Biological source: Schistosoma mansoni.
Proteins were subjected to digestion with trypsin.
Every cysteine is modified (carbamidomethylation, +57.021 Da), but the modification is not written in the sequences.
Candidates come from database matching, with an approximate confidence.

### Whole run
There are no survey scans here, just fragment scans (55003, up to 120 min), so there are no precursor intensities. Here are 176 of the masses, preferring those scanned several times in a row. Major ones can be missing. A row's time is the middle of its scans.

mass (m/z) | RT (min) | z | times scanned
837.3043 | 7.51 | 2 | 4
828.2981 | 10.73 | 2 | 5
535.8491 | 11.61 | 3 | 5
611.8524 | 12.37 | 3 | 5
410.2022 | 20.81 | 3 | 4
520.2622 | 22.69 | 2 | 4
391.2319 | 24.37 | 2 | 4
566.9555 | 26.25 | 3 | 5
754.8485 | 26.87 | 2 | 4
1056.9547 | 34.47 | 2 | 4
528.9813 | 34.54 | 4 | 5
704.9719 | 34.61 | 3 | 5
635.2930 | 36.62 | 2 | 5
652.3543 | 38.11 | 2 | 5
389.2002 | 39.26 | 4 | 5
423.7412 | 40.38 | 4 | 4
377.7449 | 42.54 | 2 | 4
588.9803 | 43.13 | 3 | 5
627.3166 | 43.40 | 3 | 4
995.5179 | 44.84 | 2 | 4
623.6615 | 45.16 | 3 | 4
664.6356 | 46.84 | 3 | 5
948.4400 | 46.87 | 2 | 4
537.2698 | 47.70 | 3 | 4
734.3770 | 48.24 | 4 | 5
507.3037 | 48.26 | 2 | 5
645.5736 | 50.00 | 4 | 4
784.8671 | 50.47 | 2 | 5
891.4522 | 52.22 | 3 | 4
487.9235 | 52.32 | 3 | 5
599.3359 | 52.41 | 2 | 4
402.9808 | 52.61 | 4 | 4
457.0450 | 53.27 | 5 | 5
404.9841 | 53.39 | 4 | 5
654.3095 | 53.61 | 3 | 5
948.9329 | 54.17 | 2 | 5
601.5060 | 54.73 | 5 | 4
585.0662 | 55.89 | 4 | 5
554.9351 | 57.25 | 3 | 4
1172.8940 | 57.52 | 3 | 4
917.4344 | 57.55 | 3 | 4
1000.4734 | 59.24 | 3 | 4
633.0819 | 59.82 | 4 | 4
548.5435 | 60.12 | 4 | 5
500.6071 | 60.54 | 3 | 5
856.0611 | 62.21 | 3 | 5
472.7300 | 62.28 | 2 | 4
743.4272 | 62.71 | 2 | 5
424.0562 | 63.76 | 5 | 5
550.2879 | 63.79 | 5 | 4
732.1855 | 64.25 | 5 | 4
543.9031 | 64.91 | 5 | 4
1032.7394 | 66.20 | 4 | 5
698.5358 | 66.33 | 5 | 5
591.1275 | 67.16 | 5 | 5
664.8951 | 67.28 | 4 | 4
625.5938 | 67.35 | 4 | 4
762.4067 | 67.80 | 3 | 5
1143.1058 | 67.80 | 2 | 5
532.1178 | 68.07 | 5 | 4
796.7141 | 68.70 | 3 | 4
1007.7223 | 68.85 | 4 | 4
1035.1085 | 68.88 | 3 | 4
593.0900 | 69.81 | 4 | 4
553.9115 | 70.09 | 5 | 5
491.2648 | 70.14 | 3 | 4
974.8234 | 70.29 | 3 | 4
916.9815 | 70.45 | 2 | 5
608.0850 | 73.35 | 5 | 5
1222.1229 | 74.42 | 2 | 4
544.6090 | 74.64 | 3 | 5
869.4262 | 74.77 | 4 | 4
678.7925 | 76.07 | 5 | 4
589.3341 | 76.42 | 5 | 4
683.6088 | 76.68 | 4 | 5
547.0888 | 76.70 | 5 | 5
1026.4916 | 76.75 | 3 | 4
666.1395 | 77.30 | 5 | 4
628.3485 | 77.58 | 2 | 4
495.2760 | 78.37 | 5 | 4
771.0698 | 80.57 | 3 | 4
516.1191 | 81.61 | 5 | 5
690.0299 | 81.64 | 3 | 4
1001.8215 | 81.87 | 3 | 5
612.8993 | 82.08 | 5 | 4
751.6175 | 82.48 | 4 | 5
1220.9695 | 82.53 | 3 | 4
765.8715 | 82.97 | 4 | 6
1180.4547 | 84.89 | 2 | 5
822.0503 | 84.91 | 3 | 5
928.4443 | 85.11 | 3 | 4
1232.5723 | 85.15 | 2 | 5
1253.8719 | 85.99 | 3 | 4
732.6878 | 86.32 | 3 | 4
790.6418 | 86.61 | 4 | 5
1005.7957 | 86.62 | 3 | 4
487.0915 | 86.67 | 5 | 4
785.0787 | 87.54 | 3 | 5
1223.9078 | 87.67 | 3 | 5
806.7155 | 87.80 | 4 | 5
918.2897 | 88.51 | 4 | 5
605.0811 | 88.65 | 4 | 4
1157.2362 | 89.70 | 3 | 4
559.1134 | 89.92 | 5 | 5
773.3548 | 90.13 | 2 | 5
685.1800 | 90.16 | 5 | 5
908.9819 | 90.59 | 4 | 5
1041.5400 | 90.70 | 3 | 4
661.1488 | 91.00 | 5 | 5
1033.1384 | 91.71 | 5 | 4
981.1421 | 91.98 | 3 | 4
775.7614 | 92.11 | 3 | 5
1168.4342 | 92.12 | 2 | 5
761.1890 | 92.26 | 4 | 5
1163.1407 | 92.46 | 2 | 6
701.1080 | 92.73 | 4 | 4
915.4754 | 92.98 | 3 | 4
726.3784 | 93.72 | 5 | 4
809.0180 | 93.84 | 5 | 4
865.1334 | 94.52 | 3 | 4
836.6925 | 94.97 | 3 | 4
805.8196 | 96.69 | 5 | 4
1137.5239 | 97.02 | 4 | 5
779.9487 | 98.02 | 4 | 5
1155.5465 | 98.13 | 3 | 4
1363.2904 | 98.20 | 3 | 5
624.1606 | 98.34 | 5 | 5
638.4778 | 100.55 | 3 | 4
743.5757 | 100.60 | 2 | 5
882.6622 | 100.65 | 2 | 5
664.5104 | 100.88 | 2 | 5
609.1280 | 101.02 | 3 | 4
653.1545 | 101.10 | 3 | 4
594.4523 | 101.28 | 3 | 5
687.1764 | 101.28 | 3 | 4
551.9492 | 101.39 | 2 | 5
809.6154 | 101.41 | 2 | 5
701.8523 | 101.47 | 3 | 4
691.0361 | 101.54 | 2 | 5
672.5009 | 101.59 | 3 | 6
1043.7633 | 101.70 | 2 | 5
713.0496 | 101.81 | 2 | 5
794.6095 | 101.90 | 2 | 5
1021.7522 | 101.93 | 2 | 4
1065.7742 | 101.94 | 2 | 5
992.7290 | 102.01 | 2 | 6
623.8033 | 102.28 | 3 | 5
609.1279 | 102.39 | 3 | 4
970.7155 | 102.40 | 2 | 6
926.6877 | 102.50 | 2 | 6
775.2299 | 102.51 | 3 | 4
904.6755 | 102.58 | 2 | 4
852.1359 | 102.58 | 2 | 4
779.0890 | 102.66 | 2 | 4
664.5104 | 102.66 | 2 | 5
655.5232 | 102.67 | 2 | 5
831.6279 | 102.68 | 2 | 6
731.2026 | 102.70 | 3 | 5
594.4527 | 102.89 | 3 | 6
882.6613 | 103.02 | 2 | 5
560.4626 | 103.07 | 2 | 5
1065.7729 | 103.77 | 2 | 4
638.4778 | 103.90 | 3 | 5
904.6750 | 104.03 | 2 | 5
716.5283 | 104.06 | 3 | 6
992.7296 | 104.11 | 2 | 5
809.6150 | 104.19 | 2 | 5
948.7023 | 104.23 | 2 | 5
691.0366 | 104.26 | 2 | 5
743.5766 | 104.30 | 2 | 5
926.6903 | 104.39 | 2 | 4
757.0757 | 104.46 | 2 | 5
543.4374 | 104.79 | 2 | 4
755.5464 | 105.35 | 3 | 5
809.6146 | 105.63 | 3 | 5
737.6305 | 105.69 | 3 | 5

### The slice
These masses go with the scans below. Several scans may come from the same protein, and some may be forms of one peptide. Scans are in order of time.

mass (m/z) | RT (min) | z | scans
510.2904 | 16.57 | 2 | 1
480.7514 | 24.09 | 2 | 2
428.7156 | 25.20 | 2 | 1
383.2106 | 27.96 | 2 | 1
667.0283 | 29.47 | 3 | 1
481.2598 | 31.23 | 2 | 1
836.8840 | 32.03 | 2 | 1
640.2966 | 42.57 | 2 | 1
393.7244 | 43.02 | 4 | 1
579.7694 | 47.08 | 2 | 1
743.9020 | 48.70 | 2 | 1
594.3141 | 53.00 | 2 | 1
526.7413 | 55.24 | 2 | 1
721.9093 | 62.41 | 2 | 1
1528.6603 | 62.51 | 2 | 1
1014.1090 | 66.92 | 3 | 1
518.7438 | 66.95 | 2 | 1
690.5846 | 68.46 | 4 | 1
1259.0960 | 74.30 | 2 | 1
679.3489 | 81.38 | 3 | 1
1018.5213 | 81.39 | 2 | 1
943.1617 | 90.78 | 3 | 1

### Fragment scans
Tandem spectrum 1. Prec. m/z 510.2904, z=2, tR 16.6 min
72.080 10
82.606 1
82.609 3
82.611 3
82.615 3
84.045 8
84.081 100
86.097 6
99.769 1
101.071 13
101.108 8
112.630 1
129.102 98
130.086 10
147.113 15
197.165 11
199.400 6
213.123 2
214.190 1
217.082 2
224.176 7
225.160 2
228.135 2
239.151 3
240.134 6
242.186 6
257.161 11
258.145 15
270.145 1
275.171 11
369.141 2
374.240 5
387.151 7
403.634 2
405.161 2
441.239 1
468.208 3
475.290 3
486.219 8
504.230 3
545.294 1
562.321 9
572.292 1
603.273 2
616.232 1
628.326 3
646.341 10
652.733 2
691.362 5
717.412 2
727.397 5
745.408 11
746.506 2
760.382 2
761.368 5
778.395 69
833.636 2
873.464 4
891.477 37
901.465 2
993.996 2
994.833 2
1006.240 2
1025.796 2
Best match: KLSESTVQK
P(correct): 99%
Annotation:
72.080 10 immonium V
82.606 1 ?
82.609 3 ?
82.611 3 ?
82.615 3 ?
84.045 8 immonium E-H2O
84.081 100 immonium K-NH3
86.097 6 immonium L/I
99.769 1 ?
101.071 13 immonium Q
101.108 8 a(1)
112.630 1 ?
129.102 98 y(1)-H2O
130.086 10 y(1)-NH3
147.113 15 y(1)
197.165 11 ?
199.400 6 ?
213.123 2 ?
214.190 1 a(2)
217.082 2 internal SE
224.176 7 b(2)-H2O
225.160 2 b(2)-NH3
228.135 2 internal VQ
239.151 3 ?
240.134 6 ?
242.186 6 b(2)
257.161 11 y(2)-H2O
258.145 15 y(2)-NH3
270.145 1 ?
275.171 11 y(2)
369.141 2 ?
374.240 5 y(3)
387.151 7 ?
403.634 2 ?
405.161 2 internal SEST
441.239 1 ?
468.208 3 ?
475.290 3 y(4)
486.219 8 ?
504.230 3 ?
545.294 1 b(5)
562.321 9 y(5)
572.292 1 ?
603.273 2 ?
616.232 1 ?
628.326 3 b(6)-H2O
646.341 10 b(6)
652.733 2 ?
691.362 5 y(6)
717.412 2 a(7)
727.397 5 b(7)-H2O
745.408 11 b(7)
746.506 2 ?
760.382 2 y(7)-H2O
761.368 5 y(7)-NH3
778.395 69 y(7)
833.636 2 ?
873.464 4 b(8)
891.477 37 y(8)
901.465 2 ?
993.996 2 ?
994.833 2 ?
1006.240 2 ?
1025.796 2 ?

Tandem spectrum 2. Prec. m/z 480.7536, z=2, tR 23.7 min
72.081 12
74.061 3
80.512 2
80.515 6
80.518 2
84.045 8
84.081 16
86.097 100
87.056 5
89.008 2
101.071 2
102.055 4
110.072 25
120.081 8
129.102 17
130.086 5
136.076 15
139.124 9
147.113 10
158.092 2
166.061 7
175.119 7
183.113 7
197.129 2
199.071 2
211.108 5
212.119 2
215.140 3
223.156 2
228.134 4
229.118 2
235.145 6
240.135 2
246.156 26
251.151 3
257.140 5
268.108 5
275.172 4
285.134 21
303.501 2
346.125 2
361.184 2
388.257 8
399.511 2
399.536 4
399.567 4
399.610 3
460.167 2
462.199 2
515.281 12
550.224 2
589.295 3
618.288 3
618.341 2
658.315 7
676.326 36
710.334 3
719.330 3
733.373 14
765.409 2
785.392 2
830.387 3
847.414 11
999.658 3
Best match: LNDTELQK
P(correct): 99%
Annotation:
72.081 12 ?
74.061 3 immonium T
80.512 2 ?
80.515 6 ?
80.518 2 ?
84.045 8 immonium E-H2O
84.081 16 immonium K-NH3
86.097 100 immonium L/I
87.056 5 immonium N
89.008 2 ?
101.071 2 immonium Q
102.055 4 immonium E
110.072 25 ?
120.081 8 ?
129.102 17 y(1)-H2O
130.086 5 y(1)-NH3
136.076 15 ?
139.124 9 ?
147.113 10 y(1)
158.092 2 ?
166.061 7 ?
175.119 7 ?
183.113 7 ?
197.129 2 ?
199.071 2 ?
211.108 5 b(2)-NH3
212.119 2 ?
215.140 3 ?
223.156 2 ?
228.134 4 b(2)
229.118 2 ?
235.145 6 ?
240.135 2 ?
246.156 26 ?
251.151 3 ?
257.140 5 ?
268.108 5 ?
275.172 4 y(2)
285.134 21 ?
303.501 2 ?
346.125 2 internal DTE
361.184 2 ?
388.257 8 y(3)
399.511 2 ?
399.536 4 ?
399.567 4 ?
399.610 3 ?
460.167 2 internal NDTE
462.199 2 ?
515.281 12 ?
550.224 2 ?
589.295 3 ?
618.288 3 ?
618.341 2 y(5)
658.315 7 ?
676.326 36 ?
710.334 3 ?
719.330 3 ?
733.373 14 y(6)
765.409 2 ?
785.392 2 ?
830.387 3 y(7)-NH3
847.414 11 y(7)
999.658 3 ?

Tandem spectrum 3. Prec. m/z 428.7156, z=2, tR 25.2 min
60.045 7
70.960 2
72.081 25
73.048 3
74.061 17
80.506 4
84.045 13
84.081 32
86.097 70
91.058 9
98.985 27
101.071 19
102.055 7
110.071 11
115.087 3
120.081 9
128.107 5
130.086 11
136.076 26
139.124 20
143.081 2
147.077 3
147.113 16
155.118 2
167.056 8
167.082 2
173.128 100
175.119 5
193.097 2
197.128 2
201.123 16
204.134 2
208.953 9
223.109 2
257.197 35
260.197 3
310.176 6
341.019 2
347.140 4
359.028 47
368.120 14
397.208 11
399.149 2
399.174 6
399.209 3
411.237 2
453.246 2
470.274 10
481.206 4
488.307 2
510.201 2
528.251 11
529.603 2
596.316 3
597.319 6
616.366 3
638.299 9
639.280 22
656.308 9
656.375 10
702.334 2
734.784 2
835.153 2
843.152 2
Best match: TVQMSYK
P(correct): 99%
Annotation:
60.045 7 immonium S
70.960 2 ?
72.081 25 immonium V
73.048 3 ?
74.061 17 a(1)
80.506 4 ?
84.045 13 immonium Q-NH3
84.081 32 immonium K-NH3
86.097 70 ?
91.058 9 ?
98.985 27 ?
101.071 19 immonium Q
102.055 7 ?
110.071 11 ?
115.087 3 ?
120.081 9 ?
128.107 5 ?
130.086 11 y(1)-NH3
136.076 26 immonium Y
139.124 20 ?
143.081 2 ?
147.077 3 ?
147.113 16 y(1)
155.118 2 ?
167.056 8 ?
167.082 2 ?
173.128 100 a(2)
175.119 5 ?
193.097 2 ?
197.128 2 ?
201.123 16 b(2)
204.134 2 ?
208.953 9 ?
223.109 2 ?
257.197 35 ?
260.197 3 ?
310.176 6 y(2)
341.019 2 ?
347.140 4 internal QMS
359.028 47 ?
368.120 14 ?
397.208 11 y(3)
399.149 2 ?
399.174 6 ?
399.209 3 ?
411.237 2 ?
453.246 2 ?
470.274 10 ?
481.206 4 ?
488.307 2 ?
510.201 2 internal QMSY
528.251 11 y(4)
529.603 2 ?
596.316 3 ?
597.319 6 ?
616.366 3 ?
638.299 9 y(5)-H2O
639.280 22 y(5)-NH3
656.308 9 y(5)
656.375 10 ?
702.334 2 ?
734.784 2 ?
835.153 2 ?
843.152 2 ?

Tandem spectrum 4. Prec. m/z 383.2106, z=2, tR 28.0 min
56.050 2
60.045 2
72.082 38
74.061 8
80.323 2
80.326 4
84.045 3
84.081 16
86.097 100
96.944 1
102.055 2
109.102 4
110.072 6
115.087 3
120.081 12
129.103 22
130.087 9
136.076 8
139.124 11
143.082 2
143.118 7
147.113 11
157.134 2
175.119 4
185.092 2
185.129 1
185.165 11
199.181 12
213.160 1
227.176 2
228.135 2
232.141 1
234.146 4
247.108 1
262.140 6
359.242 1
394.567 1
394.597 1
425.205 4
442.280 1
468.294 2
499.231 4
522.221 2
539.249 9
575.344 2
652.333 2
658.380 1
Best match: LLGGYDK
P(correct): 98%
Annotation:
56.050 2 ?
60.045 2 ?
72.082 38 ?
74.061 8 ?
80.323 2 ?
80.326 4 ?
84.045 3 ?
84.081 16 immonium K-NH3
86.097 100 immonium L/I
96.944 1 ?
102.055 2 ?
109.102 4 ?
110.072 6 ?
115.087 3 ?
120.081 12 ?
129.103 22 y(1)-H2O
130.087 9 y(1)-NH3
136.076 8 immonium Y
139.124 11 ?
143.082 2 ?
143.118 7 ?
147.113 11 y(1)
157.134 2 ?
175.119 4 ?
185.092 2 ?
185.129 1 ?
185.165 11 ?
199.181 12 a(2)
213.160 1 ?
227.176 2 b(2)
228.135 2 internal LGG
232.141 1 ?
234.146 4 ?
247.108 1 ?
262.140 6 y(2)
359.242 1 ?
394.567 1 ?
394.597 1 ?
425.205 4 y(3)
442.280 1 ?
468.294 2 ?
499.231 4 ?
522.221 2 y(5)-NH3
539.249 9 y(5)
575.344 2 ?
652.333 2 y(6)
658.380 1 ?

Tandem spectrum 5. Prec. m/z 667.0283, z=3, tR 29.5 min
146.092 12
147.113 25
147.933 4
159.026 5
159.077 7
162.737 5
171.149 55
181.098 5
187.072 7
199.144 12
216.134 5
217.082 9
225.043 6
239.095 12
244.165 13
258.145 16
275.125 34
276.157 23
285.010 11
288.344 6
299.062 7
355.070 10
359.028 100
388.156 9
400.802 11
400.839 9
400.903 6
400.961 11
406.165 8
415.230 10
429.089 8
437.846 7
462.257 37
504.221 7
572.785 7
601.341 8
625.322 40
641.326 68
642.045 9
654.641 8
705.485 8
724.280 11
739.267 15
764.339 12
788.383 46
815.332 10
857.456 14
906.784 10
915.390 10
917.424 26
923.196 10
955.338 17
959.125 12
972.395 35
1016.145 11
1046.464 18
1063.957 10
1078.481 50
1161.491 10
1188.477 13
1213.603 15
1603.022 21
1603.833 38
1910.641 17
Best match: VVSALTSKDELSKPEGNPK
P(correct): 90%
Annotation:
146.092 12 ?
147.113 25 y(1)
147.933 4 ?
159.026 5 ?
159.077 7 ?
162.737 5 ?
171.149 55 a(2)
181.098 5 ?
187.072 7 ?
199.144 12 b(2)
216.134 5 ?
217.082 9 ?
225.043 6 ?
239.095 12 ?
244.165 13 y(2)
258.145 16 ?
275.125 34 ?
276.157 23 ?
285.010 11 ?
288.344 6 ?
299.062 7 ?
355.070 10 ?
359.028 100 ?
388.156 9 ?
400.802 11 ?
400.839 9 ?
400.903 6 ?
400.961 11 ?
406.165 8 ?
415.230 10 y(4)
429.089 8 ?
437.846 7 ?
462.257 37 ?
504.221 7 ?
572.785 7 ?
601.341 8 ?
625.322 40 ?
641.326 68 y(6)
642.045 9 ?
654.641 8 ?
705.485 8 ?
724.280 11 ?
739.267 15 ?
764.339 12 ?
788.383 46 ?
815.332 10 ?
857.456 14 y(16)^2
906.784 10 ?
915.390 10 ?
917.424 26 ?
923.196 10 ?
955.338 17 ?
959.125 12 ?
972.395 35 ?
1016.145 11 ?
1046.464 18 ?
1063.957 10 ?
1078.481 50 ?
1161.491 10 ?
1188.477 13 ?
1213.603 15 y(11)
1603.022 21 ?
1603.833 38 ?
1910.641 17 ?
Probably mixed in: HHMM[+15.9949]GETDEEYYSVEK, charge 3, m/z 667.61; its peaks: 275.125 [b(2)]; 276.157 [y(2)]; 406.165 [b(3)]; 462.257 [y(4)]; 625.322 [y(5)]; 739.267 [b(6)]; 788.383 [y(6)]; 917.424 [y(7)]; 955.338 [b(8)]; 1046.464 [y(8)]; 1161.491 [y(9)]

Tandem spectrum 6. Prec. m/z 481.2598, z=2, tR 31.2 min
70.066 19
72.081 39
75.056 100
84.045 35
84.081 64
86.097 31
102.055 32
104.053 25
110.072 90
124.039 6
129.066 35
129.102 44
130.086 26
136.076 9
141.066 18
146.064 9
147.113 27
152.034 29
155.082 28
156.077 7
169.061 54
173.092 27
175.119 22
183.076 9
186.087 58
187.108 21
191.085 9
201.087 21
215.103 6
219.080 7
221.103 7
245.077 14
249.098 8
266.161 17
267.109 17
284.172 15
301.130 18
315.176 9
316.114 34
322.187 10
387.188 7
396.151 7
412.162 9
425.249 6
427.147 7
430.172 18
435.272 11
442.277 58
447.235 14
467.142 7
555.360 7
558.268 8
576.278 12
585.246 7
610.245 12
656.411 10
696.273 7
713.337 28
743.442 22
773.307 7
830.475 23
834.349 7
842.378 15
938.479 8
Best match: MSSTIPVAR
P(correct): 99%
Annotation:
70.066 19 immonium P
72.081 39 immonium V
75.056 100 ?
84.045 35 ?
84.081 64 ?
86.097 31 immonium L/I
102.055 32 ?
104.053 25 immonium M
110.072 90 ?
124.039 6 ?
129.066 35 ?
129.102 44 ?
130.086 26 ?
136.076 9 ?
141.066 18 ?
146.064 9 ?
147.113 27 ?
152.034 29 ?
155.082 28 ?
156.077 7 ?
169.061 54 ?
173.092 27 ?
175.119 22 y(1)
183.076 9 ?
186.087 58 ?
187.108 21 ?
191.085 9 a(2)
201.087 21 ?
215.103 6 ?
219.080 7 b(2)
221.103 7 ?
245.077 14 ?
249.098 8 ?
266.161 17 ?
267.109 17 ?
284.172 15 ?
301.130 18 ?
315.176 9 ?
316.114 34 ?
322.187 10 ?
387.188 7 ?
396.151 7 ?
412.162 9 ?
425.249 6 y(4)-NH3
427.147 7 ?
430.172 18 ?
435.272 11 ?
442.277 58 y(4)
447.235 14 ?
467.142 7 ?
555.360 7 y(5)
558.268 8 ?
576.278 12 ?
585.246 7 ?
610.245 12 ?
656.411 10 y(6)
696.273 7 ?
713.337 28 ?
743.442 22 y(7)
773.307 7 ?
830.475 23 y(8)
834.349 7 ?
842.378 15 ?
938.479 8 ?

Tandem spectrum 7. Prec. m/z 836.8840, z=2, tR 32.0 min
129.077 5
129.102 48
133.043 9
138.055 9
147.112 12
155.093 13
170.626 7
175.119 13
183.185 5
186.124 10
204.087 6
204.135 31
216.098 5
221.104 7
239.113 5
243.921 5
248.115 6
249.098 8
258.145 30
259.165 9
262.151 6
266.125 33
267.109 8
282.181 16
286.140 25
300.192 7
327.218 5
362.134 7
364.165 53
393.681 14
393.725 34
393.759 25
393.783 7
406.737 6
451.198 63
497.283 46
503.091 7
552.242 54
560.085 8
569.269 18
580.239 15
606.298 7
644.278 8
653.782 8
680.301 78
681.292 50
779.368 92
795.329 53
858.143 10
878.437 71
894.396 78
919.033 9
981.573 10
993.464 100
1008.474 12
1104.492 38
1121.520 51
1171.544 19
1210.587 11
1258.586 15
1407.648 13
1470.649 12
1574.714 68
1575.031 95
Best match: [+42.0106]-SGVEHQVVNTESCGK
P(correct): 99%
Annotation:
129.077 5 ?
129.102 48 y(1)-H2O
133.043 9 immonium C(cam)
138.055 9 ?
147.112 12 y(1)
155.093 13 ?
170.626 7 ?
175.119 13 ?
183.185 5 ?
186.124 10 y(2)-H2O
204.087 6 ?
204.135 31 y(2)
216.098 5 internal NT
221.104 7 ?
239.113 5 internal EH-CO
243.921 5 ?
248.115 6 ?
249.098 8 internal EH-H2O
258.145 30 a(3)
259.165 9 ?
262.151 6 ?
266.125 33 internal HQ
267.109 8 internal EH
282.181 16 ?
286.140 25 b(3)
300.192 7 ?
327.218 5 ?
362.134 7 ?
364.165 53 y(3)
393.681 14 ?
393.725 34 ?
393.759 25 ?
393.783 7 ?
406.737 6 ?
451.198 63 y(4)
497.283 46 ?
503.091 7 ?
552.242 54 b(5)
560.085 8 ?
569.269 18 ?
580.239 15 y(5)
606.298 7 ?
644.278 8 ?
653.782 8 ?
680.301 78 b(6)
681.292 50 y(6)
779.368 92 b(7)
795.329 53 y(7)
858.143 10 ?
878.437 71 b(8)
894.396 78 y(8)
919.033 9 ?
981.573 10 ?
993.464 100 y(9)
1008.474 12 ?
1104.492 38 y(10)-NH3
1121.520 51 y(10)
1171.544 19 ?
1210.587 11 ?
1258.586 15 y(11)
1407.648 13 ?
1470.649 12 ?
1574.714 68 ?
1575.031 95 ?

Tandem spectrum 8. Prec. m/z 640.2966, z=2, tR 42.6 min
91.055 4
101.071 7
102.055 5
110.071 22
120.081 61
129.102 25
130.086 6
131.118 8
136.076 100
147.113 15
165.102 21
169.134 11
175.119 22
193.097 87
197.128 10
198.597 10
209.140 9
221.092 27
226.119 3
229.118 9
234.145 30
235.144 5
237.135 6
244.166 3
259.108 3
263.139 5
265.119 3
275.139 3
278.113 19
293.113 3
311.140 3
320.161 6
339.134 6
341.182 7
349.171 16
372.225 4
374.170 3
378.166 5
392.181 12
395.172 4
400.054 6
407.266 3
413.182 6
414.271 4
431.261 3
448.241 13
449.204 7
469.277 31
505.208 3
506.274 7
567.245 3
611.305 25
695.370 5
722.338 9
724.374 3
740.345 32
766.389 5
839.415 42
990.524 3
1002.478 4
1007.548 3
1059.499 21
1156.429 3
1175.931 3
Best match: GYGYVEYVDSK
P(correct): 99%
Annotation:
91.055 4 ?
101.071 7 ?
102.055 5 immonium E
110.071 22 ?
120.081 61 ?
129.102 25 y(1)-H2O
130.086 6 y(1)-NH3
131.118 8 ?
136.076 100 immonium Y
147.113 15 y(1)
165.102 21 ?
169.134 11 ?
175.119 22 ?
193.097 87 a(2)
197.128 10 ?
198.597 10 ?
209.140 9 ?
221.092 27 b(2)
226.119 3 ?
229.118 9 internal VE
234.145 30 y(2)
235.144 5 internal YV-CO
237.135 6 ?
244.166 3 ?
259.108 3 ?
263.139 5 internal YV
265.119 3 internal EY-CO
275.139 3 ?
278.113 19 b(3)
293.113 3 internal EY
311.140 3 ?
320.161 6 internal GYV
339.134 6 ?
341.182 7 ?
349.171 16 y(3)
372.225 4 ?
374.170 3 internal YVE-H2O
378.166 5 internal YVD
392.181 12 internal YVE
395.172 4 ?
400.054 6 ?
407.266 3 ?
413.182 6 ?
414.271 4 ?
431.261 3 ?
448.241 13 y(4)
449.204 7 internal GYVE
469.277 31 ?
505.208 3 ?
506.274 7 ?
567.245 3 ?
611.305 25 y(5)
695.370 5 ?
722.338 9 y(6)-H2O
724.374 3 ?
740.345 32 y(6)
766.389 5 ?
839.415 42 y(7)
990.524 3 ?
1002.478 4 y(8)
1007.548 3 ?
1059.499 21 y(9)
1156.429 3 ?
1175.931 3 ?

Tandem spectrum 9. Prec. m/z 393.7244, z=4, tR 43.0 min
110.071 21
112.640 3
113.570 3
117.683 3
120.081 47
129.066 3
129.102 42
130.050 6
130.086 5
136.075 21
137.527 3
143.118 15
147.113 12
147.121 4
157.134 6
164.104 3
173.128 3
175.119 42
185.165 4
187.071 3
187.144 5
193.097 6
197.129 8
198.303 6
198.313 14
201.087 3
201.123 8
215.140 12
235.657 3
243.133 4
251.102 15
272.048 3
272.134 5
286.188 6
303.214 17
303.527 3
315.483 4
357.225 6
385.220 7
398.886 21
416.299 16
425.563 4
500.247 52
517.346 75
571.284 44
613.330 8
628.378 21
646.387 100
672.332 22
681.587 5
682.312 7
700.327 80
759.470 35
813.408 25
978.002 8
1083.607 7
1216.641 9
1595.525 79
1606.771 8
Best match: LDRIDAEIETLKR
P(correct): 98%
Annotation:
110.071 21 ?
112.640 3 ?
113.570 3 ?
117.683 3 ?
120.081 47 ?
129.066 3 ?
129.102 42 ?
130.050 6 ?
130.086 5 ?
136.075 21 ?
137.527 3 ?
143.118 15 ?
147.113 12 ?
147.121 4 ?
157.134 6 ?
164.104 3 ?
173.128 3 ?
175.119 42 y(1)
185.165 4 ?
187.071 3 ?
187.144 5 ?
193.097 6 ?
197.129 8 ?
198.303 6 ?
198.313 14 ?
201.087 3 ?
201.123 8 a(2)
215.140 12 ?
235.657 3 ?
243.133 4 ?
251.102 15 ?
272.048 3 ?
272.134 5 ?
286.188 6 y(2)-NH3
303.214 17 y(2)
303.527 3 ?
315.483 4 ?
357.225 6 a(3)
385.220 7 b(3)
398.886 21 ?
416.299 16 y(3)
425.563 4 ?
500.247 52 internal DRID
517.346 75 y(4)
571.284 44 ?
613.330 8 b(5)
628.378 21 y(5)-H2O
646.387 100 y(5)
672.332 22 ?
681.587 5 ?
682.312 7 ?
700.327 80 ?
759.470 35 y(6)
813.408 25 b(7)
978.002 8 ?
1083.607 7 ?
1216.641 9 ?
1595.525 79 ?
1606.771 8 ?

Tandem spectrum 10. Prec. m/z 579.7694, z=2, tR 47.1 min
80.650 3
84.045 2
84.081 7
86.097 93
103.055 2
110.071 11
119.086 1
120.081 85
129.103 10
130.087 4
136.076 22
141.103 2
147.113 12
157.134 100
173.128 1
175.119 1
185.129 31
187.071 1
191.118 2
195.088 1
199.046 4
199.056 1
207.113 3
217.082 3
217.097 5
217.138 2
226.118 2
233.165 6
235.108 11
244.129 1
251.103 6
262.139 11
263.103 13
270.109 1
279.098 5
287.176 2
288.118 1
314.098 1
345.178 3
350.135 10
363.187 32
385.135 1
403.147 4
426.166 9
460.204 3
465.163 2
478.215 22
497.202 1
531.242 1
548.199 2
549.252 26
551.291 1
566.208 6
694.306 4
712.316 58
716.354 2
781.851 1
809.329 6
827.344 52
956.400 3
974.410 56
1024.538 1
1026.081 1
Best match: ALFDYADTDK
P(correct): 99%
Annotation:
80.650 3 ?
84.045 2 ?
84.081 7 immonium K-NH3
86.097 93 immonium L/I
103.055 2 ?
110.071 11 ?
119.086 1 ?
120.081 85 immonium F
129.103 10 y(1)-H2O
130.087 4 y(1)-NH3
136.076 22 immonium Y
141.103 2 ?
147.113 12 y(1)
157.134 100 a(2)
173.128 1 ?
175.119 1 ?
185.129 31 b(2)
187.071 1 internal AD
191.118 2 ?
195.088 1 ?
199.046 4 ?
199.056 1 ?
207.113 3 internal YA-CO
217.082 3 internal DT
217.097 5 ?
217.138 2 ?
226.118 2 ?
233.165 6 ?
235.108 11 internal YA
244.129 1 y(2)-H2O
251.103 6 internal DY-CO
262.139 11 y(2)
263.103 13 internal FD
270.109 1 internal ADT-H2O
279.098 5 internal DY
287.176 2 ?
288.118 1 internal ADT
314.098 1 ?
345.178 3 y(3)-H2O
350.135 10 internal DYA
363.187 32 y(3)
385.135 1 ?
403.147 4 internal ADTD
426.166 9 internal FDY
460.204 3 y(4)-H2O
465.163 2 internal DYAD
478.215 22 y(4)
497.202 1 internal FDYA
531.242 1 y(5)-H2O
548.199 2 ?
549.252 26 y(5)
551.291 1 ?
566.208 6 ?
694.306 4 y(6)-H2O
712.316 58 y(6)
716.354 2 ?
781.851 1 ?
809.329 6 y(7)-H2O
827.344 52 y(7)
956.400 3 y(8)-H2O
974.410 56 y(8)
1024.538 1 ?
1026.081 1 ?

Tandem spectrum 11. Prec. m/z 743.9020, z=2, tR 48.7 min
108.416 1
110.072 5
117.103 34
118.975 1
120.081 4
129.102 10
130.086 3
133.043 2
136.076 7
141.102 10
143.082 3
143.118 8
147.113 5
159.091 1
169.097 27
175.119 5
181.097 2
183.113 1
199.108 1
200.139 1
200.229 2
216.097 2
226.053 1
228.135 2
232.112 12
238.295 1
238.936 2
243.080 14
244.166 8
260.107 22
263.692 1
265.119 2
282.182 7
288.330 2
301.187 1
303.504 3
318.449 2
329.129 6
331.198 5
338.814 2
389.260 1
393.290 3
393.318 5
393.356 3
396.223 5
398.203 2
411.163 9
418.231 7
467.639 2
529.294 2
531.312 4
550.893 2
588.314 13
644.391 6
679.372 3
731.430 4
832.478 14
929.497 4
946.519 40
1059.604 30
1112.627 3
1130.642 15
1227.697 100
Best match: VCPAINTSLLSSPK
P(correct): 99%
Annotation:
108.416 1 ?
110.072 5 ?
117.103 34 ?
118.975 1 ?
120.081 4 ?
129.102 10 y(1)-H2O
130.086 3 y(1)-NH3
133.043 2 immonium C(cam)
136.076 7 ?
141.102 10 internal PA-CO
143.082 3 ?
143.118 8 ?
147.113 5 y(1)
159.091 1 ?
169.097 27 internal PA
175.119 5 ?
181.097 2 ?
183.113 1 ?
199.108 1 ?
200.139 1 internal IN-CO
200.229 2 ?
216.097 2 internal NT
226.053 1 ?
228.135 2 internal IN
232.112 12 a(2)
238.295 1 ?
238.936 2 ?
243.080 14 ?
244.166 8 y(2)
260.107 22 b(2)
263.692 1 ?
265.119 2 ?
282.182 7 internal PAI
288.330 2 ?
301.187 1 ?
303.504 3 ?
318.449 2 ?
329.129 6 internal CPA
331.198 5 y(3)
338.814 2 ?
389.260 1 ?
393.290 3 ?
393.318 5 ?
393.356 3 ?
396.223 5 internal PAIN
398.203 2 ?
411.163 9 ?
418.231 7 y(4)
467.639 2 ?
529.294 2 ?
531.312 4 y(5)
550.893 2 ?
588.314 13 ?
644.391 6 ?
679.372 3 ?
731.430 4 y(7)
832.478 14 y(8)
929.497 4 y(9)-NH3
946.519 40 y(9)
1059.604 30 y(10)
1112.627 3 y(11)-H2O
1130.642 15 y(11)
1227.697 100 y(12)

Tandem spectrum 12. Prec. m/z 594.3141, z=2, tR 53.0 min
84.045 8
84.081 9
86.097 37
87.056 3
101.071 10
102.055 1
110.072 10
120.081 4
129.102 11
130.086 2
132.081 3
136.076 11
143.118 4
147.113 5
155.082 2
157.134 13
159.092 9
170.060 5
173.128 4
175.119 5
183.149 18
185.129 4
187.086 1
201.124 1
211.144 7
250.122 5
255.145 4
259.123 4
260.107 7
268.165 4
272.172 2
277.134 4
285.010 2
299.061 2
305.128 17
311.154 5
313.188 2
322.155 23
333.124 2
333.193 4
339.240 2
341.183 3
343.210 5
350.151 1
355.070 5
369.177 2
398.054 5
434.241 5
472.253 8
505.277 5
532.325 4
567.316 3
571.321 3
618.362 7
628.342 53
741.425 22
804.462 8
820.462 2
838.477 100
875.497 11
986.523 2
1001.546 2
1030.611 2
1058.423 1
Best match: WYPLGVEAPR
P(correct): 99%
Annotation:
84.045 8 immonium E-H2O
84.081 9 ?
86.097 37 immonium L/I
87.056 3 ?
101.071 10 ?
102.055 1 immonium E
110.072 10 ?
120.081 4 ?
129.102 11 ?
130.086 2 ?
132.081 3 ?
136.076 11 immonium Y
143.118 4 ?
147.113 5 ?
155.082 2 ?
157.134 13 ?
159.092 9 immonium W
170.060 5 ?
173.128 4 ?
175.119 5 y(1)
183.149 18 internal PL-CO
185.129 4 ?
187.086 1 ?
201.124 1 ?
211.144 7 internal PL
250.122 5 ?
255.145 4 y(2)-NH3
259.123 4 ?
260.107 7 ?
268.165 4 internal PLG
272.172 2 y(2)
277.134 4 ?
285.010 2 ?
299.061 2 ?
305.128 17 ?
311.154 5 ?
313.188 2 ?
322.155 23 a(2)
333.124 2 ?
333.193 4 ?
339.240 2 ?
341.183 3 ?
343.210 5 y(3)
350.151 1 b(2)
355.070 5 ?
369.177 2 ?
398.054 5 ?
434.241 5 ?
472.253 8 y(4)
505.277 5 ?
532.325 4 ?
567.316 3 internal PLGVEA
571.321 3 y(5)
618.362 7 ?
628.342 53 y(6)
741.425 22 y(7)
804.462 8 ?
820.462 2 y(8)-H2O
838.477 100 y(8)
875.497 11 ?
986.523 2 ?
1001.546 2 y(9)
1030.611 2 ?
1058.423 1 ?
Probably mixed in: ALQASVLATWK, charge 2, m/z 594.34; its peaks: 147.113 [y(1)]; 185.129 [b(2)]; 313.188 [b(3)]; 333.193 [y(2)]; 434.241 [y(3)]; 505.277 [y(4)]; 618.362 [y(5)]; 804.462 [y(7)]; 875.497 [y(8)]

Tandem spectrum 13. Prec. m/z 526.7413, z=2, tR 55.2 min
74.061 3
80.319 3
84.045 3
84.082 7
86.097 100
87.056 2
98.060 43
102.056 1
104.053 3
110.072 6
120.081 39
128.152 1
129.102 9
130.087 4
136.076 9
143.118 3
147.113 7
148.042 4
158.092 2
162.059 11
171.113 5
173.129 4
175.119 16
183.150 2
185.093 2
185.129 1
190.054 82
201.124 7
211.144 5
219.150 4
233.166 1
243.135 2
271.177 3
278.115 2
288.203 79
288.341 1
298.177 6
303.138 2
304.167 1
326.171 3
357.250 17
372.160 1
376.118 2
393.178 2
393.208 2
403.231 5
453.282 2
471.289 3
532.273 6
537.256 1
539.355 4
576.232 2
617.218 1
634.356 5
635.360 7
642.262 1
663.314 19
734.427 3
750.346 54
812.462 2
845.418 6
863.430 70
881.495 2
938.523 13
Best match: [+42.0106]-M[+15.9949]LSMEDIR
P(correct): 99%
Annotation:
74.061 3 ?
80.319 3 ?
84.045 3 immonium E-H2O
84.082 7 ?
86.097 100 immonium L/I
87.056 2 ?
98.060 43 ?
102.056 1 immonium E
104.053 3 immonium M
110.072 6 ?
120.081 39 ?
128.152 1 ?
129.102 9 ?
130.087 4 ?
136.076 9 ?
143.118 3 ?
147.113 7 ?
148.042 4 ?
158.092 2 y(1)-NH3
162.059 11 a(1)
171.113 5 ?
173.129 4 internal LS-CO
175.119 16 y(1)
183.150 2 ?
185.093 2 ?
185.129 1 ?
190.054 82 b(1)
201.124 7 internal LS
211.144 5 ?
219.150 4 ?
233.166 1 ?
243.135 2 ?
271.177 3 y(2)-NH3
278.115 2 ?
288.203 79 y(2)
288.341 1 ?
298.177 6 ?
303.138 2 b(2)
304.167 1 ?
326.171 3 b(3)-CH4SO
357.250 17 ?
372.160 1 b(3)-H2O
376.118 2 internal MED
393.178 2 ?
393.208 2 ?
403.231 5 y(3)
453.282 2 ?
471.289 3 ?
532.273 6 y(4)
537.256 1 ?
539.355 4 ?
576.232 2 ?
617.218 1 ?
634.356 5 ?
635.360 7 ?
642.262 1 ?
663.314 19 y(5)
734.427 3 ?
750.346 54 y(6)
812.462 2 ?
845.418 6 y(7)-H2O
863.430 70 y(7)
881.495 2 ?
938.523 13 ?

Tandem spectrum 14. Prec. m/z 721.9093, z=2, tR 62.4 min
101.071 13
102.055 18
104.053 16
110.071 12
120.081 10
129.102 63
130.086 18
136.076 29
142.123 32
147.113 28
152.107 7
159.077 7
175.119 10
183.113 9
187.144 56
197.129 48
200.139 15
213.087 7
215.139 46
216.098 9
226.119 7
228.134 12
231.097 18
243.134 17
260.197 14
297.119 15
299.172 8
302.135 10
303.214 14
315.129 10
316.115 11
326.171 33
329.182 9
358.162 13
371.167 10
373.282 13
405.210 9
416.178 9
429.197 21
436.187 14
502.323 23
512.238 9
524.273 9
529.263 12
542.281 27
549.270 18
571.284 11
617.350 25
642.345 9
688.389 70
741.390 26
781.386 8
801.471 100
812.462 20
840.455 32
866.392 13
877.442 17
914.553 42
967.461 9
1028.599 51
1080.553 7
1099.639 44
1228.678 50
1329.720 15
Best match: ITEANLLADELIK
P(correct): 99%
Annotation:
101.071 13 ?
102.055 18 immonium E
104.053 16 ?
110.071 12 ?
120.081 10 ?
129.102 63 y(1)-H2O
130.086 18 y(1)-NH3
136.076 29 ?
142.123 32 ?
147.113 28 y(1)
152.107 7 ?
159.077 7 ?
175.119 10 ?
183.113 9 ?
187.144 56 a(2)
197.129 48 b(2)-H2O
200.139 15 internal NL-CO
213.087 7 internal TE-H2O
215.139 46 b(2)
216.098 9 ?
226.119 7 ?
228.134 12 internal NL
231.097 18 internal TE
243.134 17 internal EL
260.197 14 y(2)
297.119 15 internal EAN-H2O
299.172 8 internal ANL
302.135 10 internal TEA
303.214 14 ?
315.129 10 internal EAN
316.115 11 internal ADE
326.171 33 b(3)-H2O
329.182 9 ?
358.162 13 internal DEL
371.167 10 ?
373.282 13 y(3)
405.210 9 ?
416.178 9 internal TEAN
429.197 21 internal LADE
436.187 14 ?
502.323 23 y(4)
512.238 9 b(5)-NH3
524.273 9 ?
529.263 12 b(5)
542.281 27 ?
549.270 18 ?
571.284 11 ?
617.350 25 y(5)
642.345 9 b(6)
688.389 70 y(6)
741.390 26 ?
781.386 8 ?
801.471 100 y(7)
812.462 20 ?
840.455 32 ?
866.392 13 ?
877.442 17 ?
914.553 42 y(8)
967.461 9 ?
1028.599 51 y(9)
1080.553 7 ?
1099.639 44 y(10)
1228.678 50 y(11)
1329.720 15 y(12)
Probably mixed in: GANHMQQVSTSEKPTIAIITNLLCEK, charge 4, m/z 721.62; its peaks: 436.187 [y(3)]; 549.270 [y(4)]; 866.392 [b(8)]; 877.442 [y(7)]

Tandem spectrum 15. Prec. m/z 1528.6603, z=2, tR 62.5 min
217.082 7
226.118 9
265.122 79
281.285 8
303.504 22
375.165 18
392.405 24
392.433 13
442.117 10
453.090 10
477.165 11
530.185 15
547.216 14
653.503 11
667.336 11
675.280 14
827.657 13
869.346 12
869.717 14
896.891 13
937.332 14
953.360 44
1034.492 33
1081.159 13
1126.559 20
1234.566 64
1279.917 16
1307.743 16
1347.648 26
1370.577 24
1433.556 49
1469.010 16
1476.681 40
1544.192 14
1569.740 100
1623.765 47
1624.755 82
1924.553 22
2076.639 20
Best match: KASFSQGDNVAELEFPYNGDQYDSEVM[+15.9949]
P(correct): 60%
Alternatives: anything else - 40%
Annotation:
217.082 7 ?
226.118 9 ?
265.122 79 y(2)
281.285 8 ?
303.504 22 ?
375.165 18 internal PYN
392.405 24 ?
392.433 13 ?
442.117 10 ?
453.090 10 ?
477.165 11 ?
530.185 15 ?
547.216 14 internal PYNGD
653.503 11 ?
667.336 11 ?
675.280 14 ?
827.657 13 ?
869.346 12 y(7)-H2O
869.717 14 ?
896.891 13 ?
937.332 14 ?
953.360 44 ?
1034.492 33 b(10)
1081.159 13 ?
1126.559 20 ?
1234.566 64 b(12)
1279.917 16 ?
1307.743 16 ?
1347.648 26 b(13)
1370.577 24 ?
1433.556 49 y(12)
1469.010 16 ?
1476.681 40 b(14)
1544.192 14 ?
1569.740 100 ?
1623.765 47 b(15)
1624.755 82 b(15)+i
1924.553 22 ?
2076.639 20 ?

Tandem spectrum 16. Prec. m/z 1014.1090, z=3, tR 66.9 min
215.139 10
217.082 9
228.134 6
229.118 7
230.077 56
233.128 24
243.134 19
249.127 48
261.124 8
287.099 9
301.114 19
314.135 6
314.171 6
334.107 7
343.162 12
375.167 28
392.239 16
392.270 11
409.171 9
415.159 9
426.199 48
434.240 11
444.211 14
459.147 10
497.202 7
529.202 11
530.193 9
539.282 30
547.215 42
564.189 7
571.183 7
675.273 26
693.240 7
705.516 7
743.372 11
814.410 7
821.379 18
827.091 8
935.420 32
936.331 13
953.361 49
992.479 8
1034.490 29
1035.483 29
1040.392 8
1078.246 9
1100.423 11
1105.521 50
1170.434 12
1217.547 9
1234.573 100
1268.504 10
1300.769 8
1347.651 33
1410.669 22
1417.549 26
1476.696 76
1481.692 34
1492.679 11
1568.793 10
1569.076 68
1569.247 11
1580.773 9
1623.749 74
Best match: KASFSQGDNVAELEFPYNGDQYDSEVM
P(correct): 90%
Annotation:
215.139 10 ?
217.082 9 ?
228.134 6 ?
229.118 7 ?
230.077 56 ?
233.128 24 ?
243.134 19 ?
249.127 48 y(2)
261.124 8 ?
287.099 9 internal GDN
301.114 19 internal QGD
314.135 6 ?
314.171 6 internal AEL
334.107 7 ?
343.162 12 ?
375.167 28 internal PYN
392.239 16 ?
392.270 11 ?
409.171 9 ?
415.159 9 internal QGDN
426.199 48 ?
434.240 11 b(4)
444.211 14 ?
459.147 10 ?
497.202 7 ?
529.202 11 ?
530.193 9 ?
539.282 30 ?
547.215 42 internal PYNGD
564.189 7 ?
571.183 7 ?
675.273 26 internal PYNGDQ
693.240 7 ?
705.516 7 ?
743.372 11 ?
814.410 7 ?
821.379 18 b(8)
827.091 8 ?
935.420 32 b(9)
936.331 13 ?
953.361 49 ?
992.479 8 ?
1034.490 29 b(10)
1035.483 29 ?
1040.392 8 ?
1078.246 9 ?
1100.423 11 ?
1105.521 50 b(11)
1170.434 12 ?
1217.547 9 b(12)-NH3
1234.573 100 b(12)
1268.504 10 ?
1300.769 8 ?
1347.651 33 b(13)
1410.669 22 ?
1417.549 26 y(12)
1476.696 76 b(14)
1481.692 34 ?
1492.679 11 ?
1568.793 10 ?
1569.076 68 ?
1569.247 11 ?
1580.773 9 ?
1623.749 74 ?

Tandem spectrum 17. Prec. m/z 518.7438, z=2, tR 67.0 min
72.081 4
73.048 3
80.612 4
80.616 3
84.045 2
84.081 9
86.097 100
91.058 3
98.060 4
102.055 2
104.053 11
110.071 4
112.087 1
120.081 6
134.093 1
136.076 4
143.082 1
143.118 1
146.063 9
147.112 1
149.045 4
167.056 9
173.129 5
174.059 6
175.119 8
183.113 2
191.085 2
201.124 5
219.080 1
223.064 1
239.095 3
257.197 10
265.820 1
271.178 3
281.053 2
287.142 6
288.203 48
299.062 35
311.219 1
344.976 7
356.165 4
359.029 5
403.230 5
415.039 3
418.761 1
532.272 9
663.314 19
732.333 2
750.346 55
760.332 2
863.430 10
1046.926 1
Compared with scan 13, this peptide measures about 16.00 Da lighter. Shared peaks include scan 13's y(1), y(2), y(3), y(4), y(5), y(6) and y(7). Shifted by that mass: scan 13's b(1) to 174.059, b(2) to 287.142.
Best match: [+42.0106]-MLSMEDIR
P(correct): 99%
Annotation:
72.081 4 ?
73.048 3 ?
80.612 4 ?
80.616 3 ?
84.045 2 immonium E-H2O
84.081 9 ?
86.097 100 immonium L/I
91.058 3 ?
98.060 4 ?
102.055 2 immonium E
104.053 11 immonium M
110.071 4 ?
112.087 1 immonium R-NH3
120.081 6 ?
134.093 1 ?
136.076 4 ?
143.082 1 ?
143.118 1 ?
146.063 9 a(1)
147.112 1 ?
149.045 4 ?
167.056 9 ?
173.129 5 internal LS-CO
174.059 6 b(1)
175.119 8 y(1)
183.113 2 internal LS-H2O
191.085 2 internal SM-CO
201.124 5 internal LS
219.080 1 internal SM
223.064 1 ?
239.095 3 ?
257.197 10 ?
265.820 1 ?
271.178 3 y(2)-NH3
281.053 2 ?
287.142 6 b(2)
288.203 48 y(2)
299.062 35 ?
311.219 1 ?
344.976 7 ?
356.165 4 b(3)-H2O
359.029 5 ?
403.230 5 y(3)
415.039 3 ?
418.761 1 ?
532.272 9 y(4)
663.314 19 y(5)
732.333 2 y(6)-H2O
750.346 55 y(6)
760.332 2 ?
863.430 10 y(7)
1046.926 1 ?

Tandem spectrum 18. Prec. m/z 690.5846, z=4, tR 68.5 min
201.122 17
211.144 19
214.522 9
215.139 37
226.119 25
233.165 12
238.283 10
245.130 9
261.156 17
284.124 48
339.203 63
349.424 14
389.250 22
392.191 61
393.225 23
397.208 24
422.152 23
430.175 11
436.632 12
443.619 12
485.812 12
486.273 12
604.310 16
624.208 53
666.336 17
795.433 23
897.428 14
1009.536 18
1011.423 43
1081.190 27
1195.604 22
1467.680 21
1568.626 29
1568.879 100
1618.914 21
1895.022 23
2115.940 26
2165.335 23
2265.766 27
Best match: SDCNFIFPIQVDQWVDKYDKNK
P(correct): 90%
Annotation:
201.122 17 ?
211.144 19 ?
214.522 9 ?
215.139 37 ?
226.119 25 ?
233.165 12 ?
238.283 10 ?
245.130 9 ?
261.156 17 y(2)
284.124 48 ?
339.203 63 ?
349.424 14 ?
389.250 22 y(3)
392.191 61 ?
393.225 23 ?
397.208 24 ?
422.152 23 ?
430.175 11 ?
436.632 12 ?
443.619 12 ?
485.812 12 ?
486.273 12 ?
604.310 16 ?
624.208 53 b(5)
666.336 17 ?
795.433 23 y(6)
897.428 14 ?
1009.536 18 y(8)
1011.423 43 ?
1081.190 27 ?
1195.604 22 y(9)
1467.680 21 ?
1568.626 29 ?
1568.879 100 ?
1618.914 21 ?
1895.022 23 ?
2115.940 26 ?
2165.335 23 ?
2265.766 27 ?

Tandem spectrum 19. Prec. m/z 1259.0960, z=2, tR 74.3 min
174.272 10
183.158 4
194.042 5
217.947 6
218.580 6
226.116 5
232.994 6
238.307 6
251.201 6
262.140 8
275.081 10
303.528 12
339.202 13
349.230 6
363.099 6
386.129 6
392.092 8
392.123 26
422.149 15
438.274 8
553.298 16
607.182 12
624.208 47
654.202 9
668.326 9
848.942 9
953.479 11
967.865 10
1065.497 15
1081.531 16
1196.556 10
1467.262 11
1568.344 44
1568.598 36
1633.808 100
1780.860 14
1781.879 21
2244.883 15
Against scan 18, the neutral mass is about 242.13 Da lighter. Shared peaks include scan 18's b(5). Moved by the same mass: that scan's y(6) to 553.298 (y(4) here), y(9) to 953.479 (y(7) here).
Best match: SDCNFIFPIQVDQWVDKYDK
P(correct): 99%
Annotation:
174.272 10 ?
183.158 4 ?
194.042 5 ?
217.947 6 ?
218.580 6 ?
226.116 5 ?
232.994 6 ?
238.307 6 ?
251.201 6 ?
262.140 8 y(2)
275.081 10 internal CN
303.528 12 ?
339.202 13 internal PIQ
349.230 6 ?
363.099 6 b(3)
386.129 6 ?
392.092 8 ?
392.123 26 ?
422.149 15 internal CNF
438.274 8 internal PIQV
553.298 16 y(4)
607.182 12 b(5)-NH3
624.208 47 b(5)
654.202 9 ?
668.326 9 y(5)
848.942 9 ?
953.479 11 y(7)
967.865 10 ?
1065.497 15 ?
1081.531 16 y(8)
1196.556 10 y(9)
1467.262 11 ?
1568.344 44 ?
1568.598 36 ?
1633.808 100 y(13)
1780.860 14 ?
1781.879 21 ?
2244.883 15 ?

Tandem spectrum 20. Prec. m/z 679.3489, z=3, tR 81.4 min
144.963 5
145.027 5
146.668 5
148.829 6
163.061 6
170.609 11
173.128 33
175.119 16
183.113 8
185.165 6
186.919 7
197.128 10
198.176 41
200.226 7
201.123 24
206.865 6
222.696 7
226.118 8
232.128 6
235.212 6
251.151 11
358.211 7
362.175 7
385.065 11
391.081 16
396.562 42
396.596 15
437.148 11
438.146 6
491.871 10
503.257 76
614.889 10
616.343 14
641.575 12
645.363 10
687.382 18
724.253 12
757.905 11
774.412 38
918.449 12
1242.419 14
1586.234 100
Best match: SLTFGDSVQDVLSALGSPSR
P(correct): 90%
Annotation:
144.963 5 ?
145.027 5 ?
146.668 5 ?
148.829 6 ?
163.061 6 ?
170.609 11 ?
173.128 33 a(2)
175.119 16 y(1)
183.113 8 b(2)-H2O
185.165 6 ?
186.919 7 ?
197.128 10 ?
198.176 41 ?
200.226 7 ?
201.123 24 b(2)
206.865 6 ?
222.696 7 ?
226.118 8 ?
232.128 6 ?
235.212 6 ?
251.151 11 ?
358.211 7 ?
362.175 7 ?
385.065 11 ?
391.081 16 ?
396.562 42 ?
396.596 15 ?
437.148 11 ?
438.146 6 ?
491.871 10 ?
503.257 76 y(5)
614.889 10 ?
616.343 14 y(6)
641.575 12 ?
645.363 10 ?
687.382 18 y(7)
724.253 12 ?
757.905 11 ?
774.412 38 y(8)
918.449 12 ?
1242.419 14 ?
1586.234 100 ?

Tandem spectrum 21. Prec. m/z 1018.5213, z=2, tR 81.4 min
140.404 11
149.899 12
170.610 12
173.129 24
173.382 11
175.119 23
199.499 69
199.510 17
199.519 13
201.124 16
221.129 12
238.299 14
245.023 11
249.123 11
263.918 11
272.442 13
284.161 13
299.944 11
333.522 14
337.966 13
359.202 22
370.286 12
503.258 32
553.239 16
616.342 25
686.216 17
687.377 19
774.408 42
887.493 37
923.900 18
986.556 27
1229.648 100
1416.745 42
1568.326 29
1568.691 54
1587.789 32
The same neutral mass as scan 20, in a different charge state and at about the same time. Shared peaks include scan 20's b(2), y(1), y(5), y(6), y(7) and y(8).
Best match: SLTFGDSVQDVLSALGSPSR
P(correct): 99%
Annotation:
140.404 11 ?
149.899 12 ?
170.610 12 ?
173.129 24 a(2)
173.382 11 ?
175.119 23 y(1)
199.499 69 ?
199.510 17 ?
199.519 13 ?
201.124 16 b(2)
221.129 12 internal TF-CO
238.299 14 ?
245.023 11 ?
249.123 11 internal TF
263.918 11 ?
272.442 13 ?
284.161 13 b(3)-H2O
299.944 11 ?
333.522 14 ?
337.966 13 ?
359.202 22 y(3)
370.286 12 ?
503.258 32 y(5)
553.239 16 ?
616.342 25 y(6)
686.216 17 ?
687.377 19 y(7)
774.408 42 y(8)
887.493 37 y(9)
923.900 18 ?
986.556 27 y(10)
1229.648 100 y(12)
1416.745 42 ?
1568.326 29 ?
1568.691 54 ?
1587.789 32 y(16)

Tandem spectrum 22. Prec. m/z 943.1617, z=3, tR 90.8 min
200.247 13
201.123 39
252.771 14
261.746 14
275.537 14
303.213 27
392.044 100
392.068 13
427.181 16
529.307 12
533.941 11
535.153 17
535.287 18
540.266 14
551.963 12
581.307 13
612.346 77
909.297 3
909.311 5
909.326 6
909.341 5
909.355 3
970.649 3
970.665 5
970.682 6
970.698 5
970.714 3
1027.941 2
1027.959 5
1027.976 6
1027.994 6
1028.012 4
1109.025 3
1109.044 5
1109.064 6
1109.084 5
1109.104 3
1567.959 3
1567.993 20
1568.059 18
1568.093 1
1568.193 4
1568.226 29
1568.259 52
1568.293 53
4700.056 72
Best match: no peptide assigned

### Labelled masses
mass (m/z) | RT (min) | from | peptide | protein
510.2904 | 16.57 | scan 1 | KLSESTVQK | Putative calmodulin (CaM) (G4VR84)
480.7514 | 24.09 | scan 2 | LNDTELQK | Actin binding LIM protein family member 2-related (A0A3Q0KBE1)
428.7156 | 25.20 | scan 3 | TVQMSYK | Putative ribonucleic acid binding protein S1 (G4VJB4)
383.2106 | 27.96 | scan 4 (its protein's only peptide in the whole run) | LLGGYDK | Mername-AA248 (C02 family) (A0A3Q0KR12) (rests on one peptide)
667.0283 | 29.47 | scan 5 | VVSALTSKDELSKPEGNPK | Putative ribonucleic acid binding protein S1 (G4VJB4)
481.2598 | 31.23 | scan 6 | MSSTIPVAR | Family S33 non-peptidase homologue (S33 family) (A0A3Q0KUE1)
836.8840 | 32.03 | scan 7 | [+42.0106]-SGVEHQVVNTESCGK | Family S33 non-peptidase homologue (S33 family) (A0A3Q0KUE1)
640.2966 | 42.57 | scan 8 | GYGYVEYVDSK | Putative ribonucleic acid binding protein S1 (G4VJB4)
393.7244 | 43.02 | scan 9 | LDRIDAEIETLKR | Actin binding LIM protein family member 2-related (A0A3Q0KBE1)
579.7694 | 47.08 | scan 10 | ALFDYADTDK | Putative calmodulin (CaM) (G4VR84)
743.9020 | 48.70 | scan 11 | VCPAINTSLLSSPK | Peptide alpha-n-acetyltransferase-related (A0A3Q0KDJ3)
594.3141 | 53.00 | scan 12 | WYPLGVEAPR | Uncharacterized protein (G4VJC1)
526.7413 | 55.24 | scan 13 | [+42.0106]-M[+15.9949]LSMEDIR | Putative calmodulin (CaM) (G4VR84)
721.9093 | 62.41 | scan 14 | ITEANLLADELIK | Peptide alpha-n-acetyltransferase-related (A0A3Q0KDJ3)
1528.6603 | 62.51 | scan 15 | KASFSQGDNVAELEFPYNGDQYDSEVM[+15.9949] (uncertain) | Uncharacterized protein (G4VJC1), if the peptide is right
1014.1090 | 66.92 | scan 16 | KASFSQGDNVAELEFPYNGDQYDSEVM | Uncharacterized protein (G4VJC1)
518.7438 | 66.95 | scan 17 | [+42.0106]-MLSMEDIR | Putative calmodulin (CaM) (G4VR84)
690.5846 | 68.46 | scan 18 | SDCNFIFPIQVDQWVDKYDKNK | 16 kDa calcium-binding protein (A0A5K4F4R6)
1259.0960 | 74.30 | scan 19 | SDCNFIFPIQVDQWVDKYDK | 16 kDa calcium-binding protein (A0A5K4F4R6)
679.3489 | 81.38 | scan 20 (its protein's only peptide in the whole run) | SLTFGDSVQDVLSALGSPSR | UPF0183 protein C16orf70 homolog (A0A5K4FC62) (rests on one peptide)
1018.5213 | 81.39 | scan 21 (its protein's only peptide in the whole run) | SLTFGDSVQDVLSALGSPSR | UPF0183 protein C16orf70 homolog (A0A5K4FC62) (rests on one peptide)
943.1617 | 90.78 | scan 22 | unassigned | -

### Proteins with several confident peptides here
- Scans 1, 10, 13 and 17: 3 peptides of Putative calmodulin (CaM) (G4VR84). These scans cover residues 1-18 and 38-46 of its 70 residues.
- Scans 2 and 9: 2 peptides of Actin binding LIM protein family member 2-related (A0A3Q0KBE1). These scans cover residues 375-382 and 589-601 of its 1004 residues.
- Scans 3, 5 and 8: 3 peptides of Putative ribonucleic acid binding protein S1 (G4VJB4). These scans cover residues 127-133, 144-162 and 279-289 of its 527 residues.
- Scans 6 and 7: 2 peptides of Family S33 non-peptidase homologue (S33 family) (A0A3Q0KUE1). These scans cover residues 2-16 and 306-314 of its 363 residues.
- Scans 11 and 14: 2 peptides of Peptide alpha-n-acetyltransferase-related (A0A3Q0KDJ3). These scans cover residues 58-70 and 843-856 of its 1060 residues.
- Scans 12 and 16: 2 peptides of Uncharacterized protein (G4VJC1). These scans cover residues 34-70 of its 80 residues. Scan 15 may belong here too.
- Scans 18 and 19: 2 peptides of 16 kDa calcium-binding protein (A0A5K4F4R6). These scans cover residues 105-126 of its 143 residues.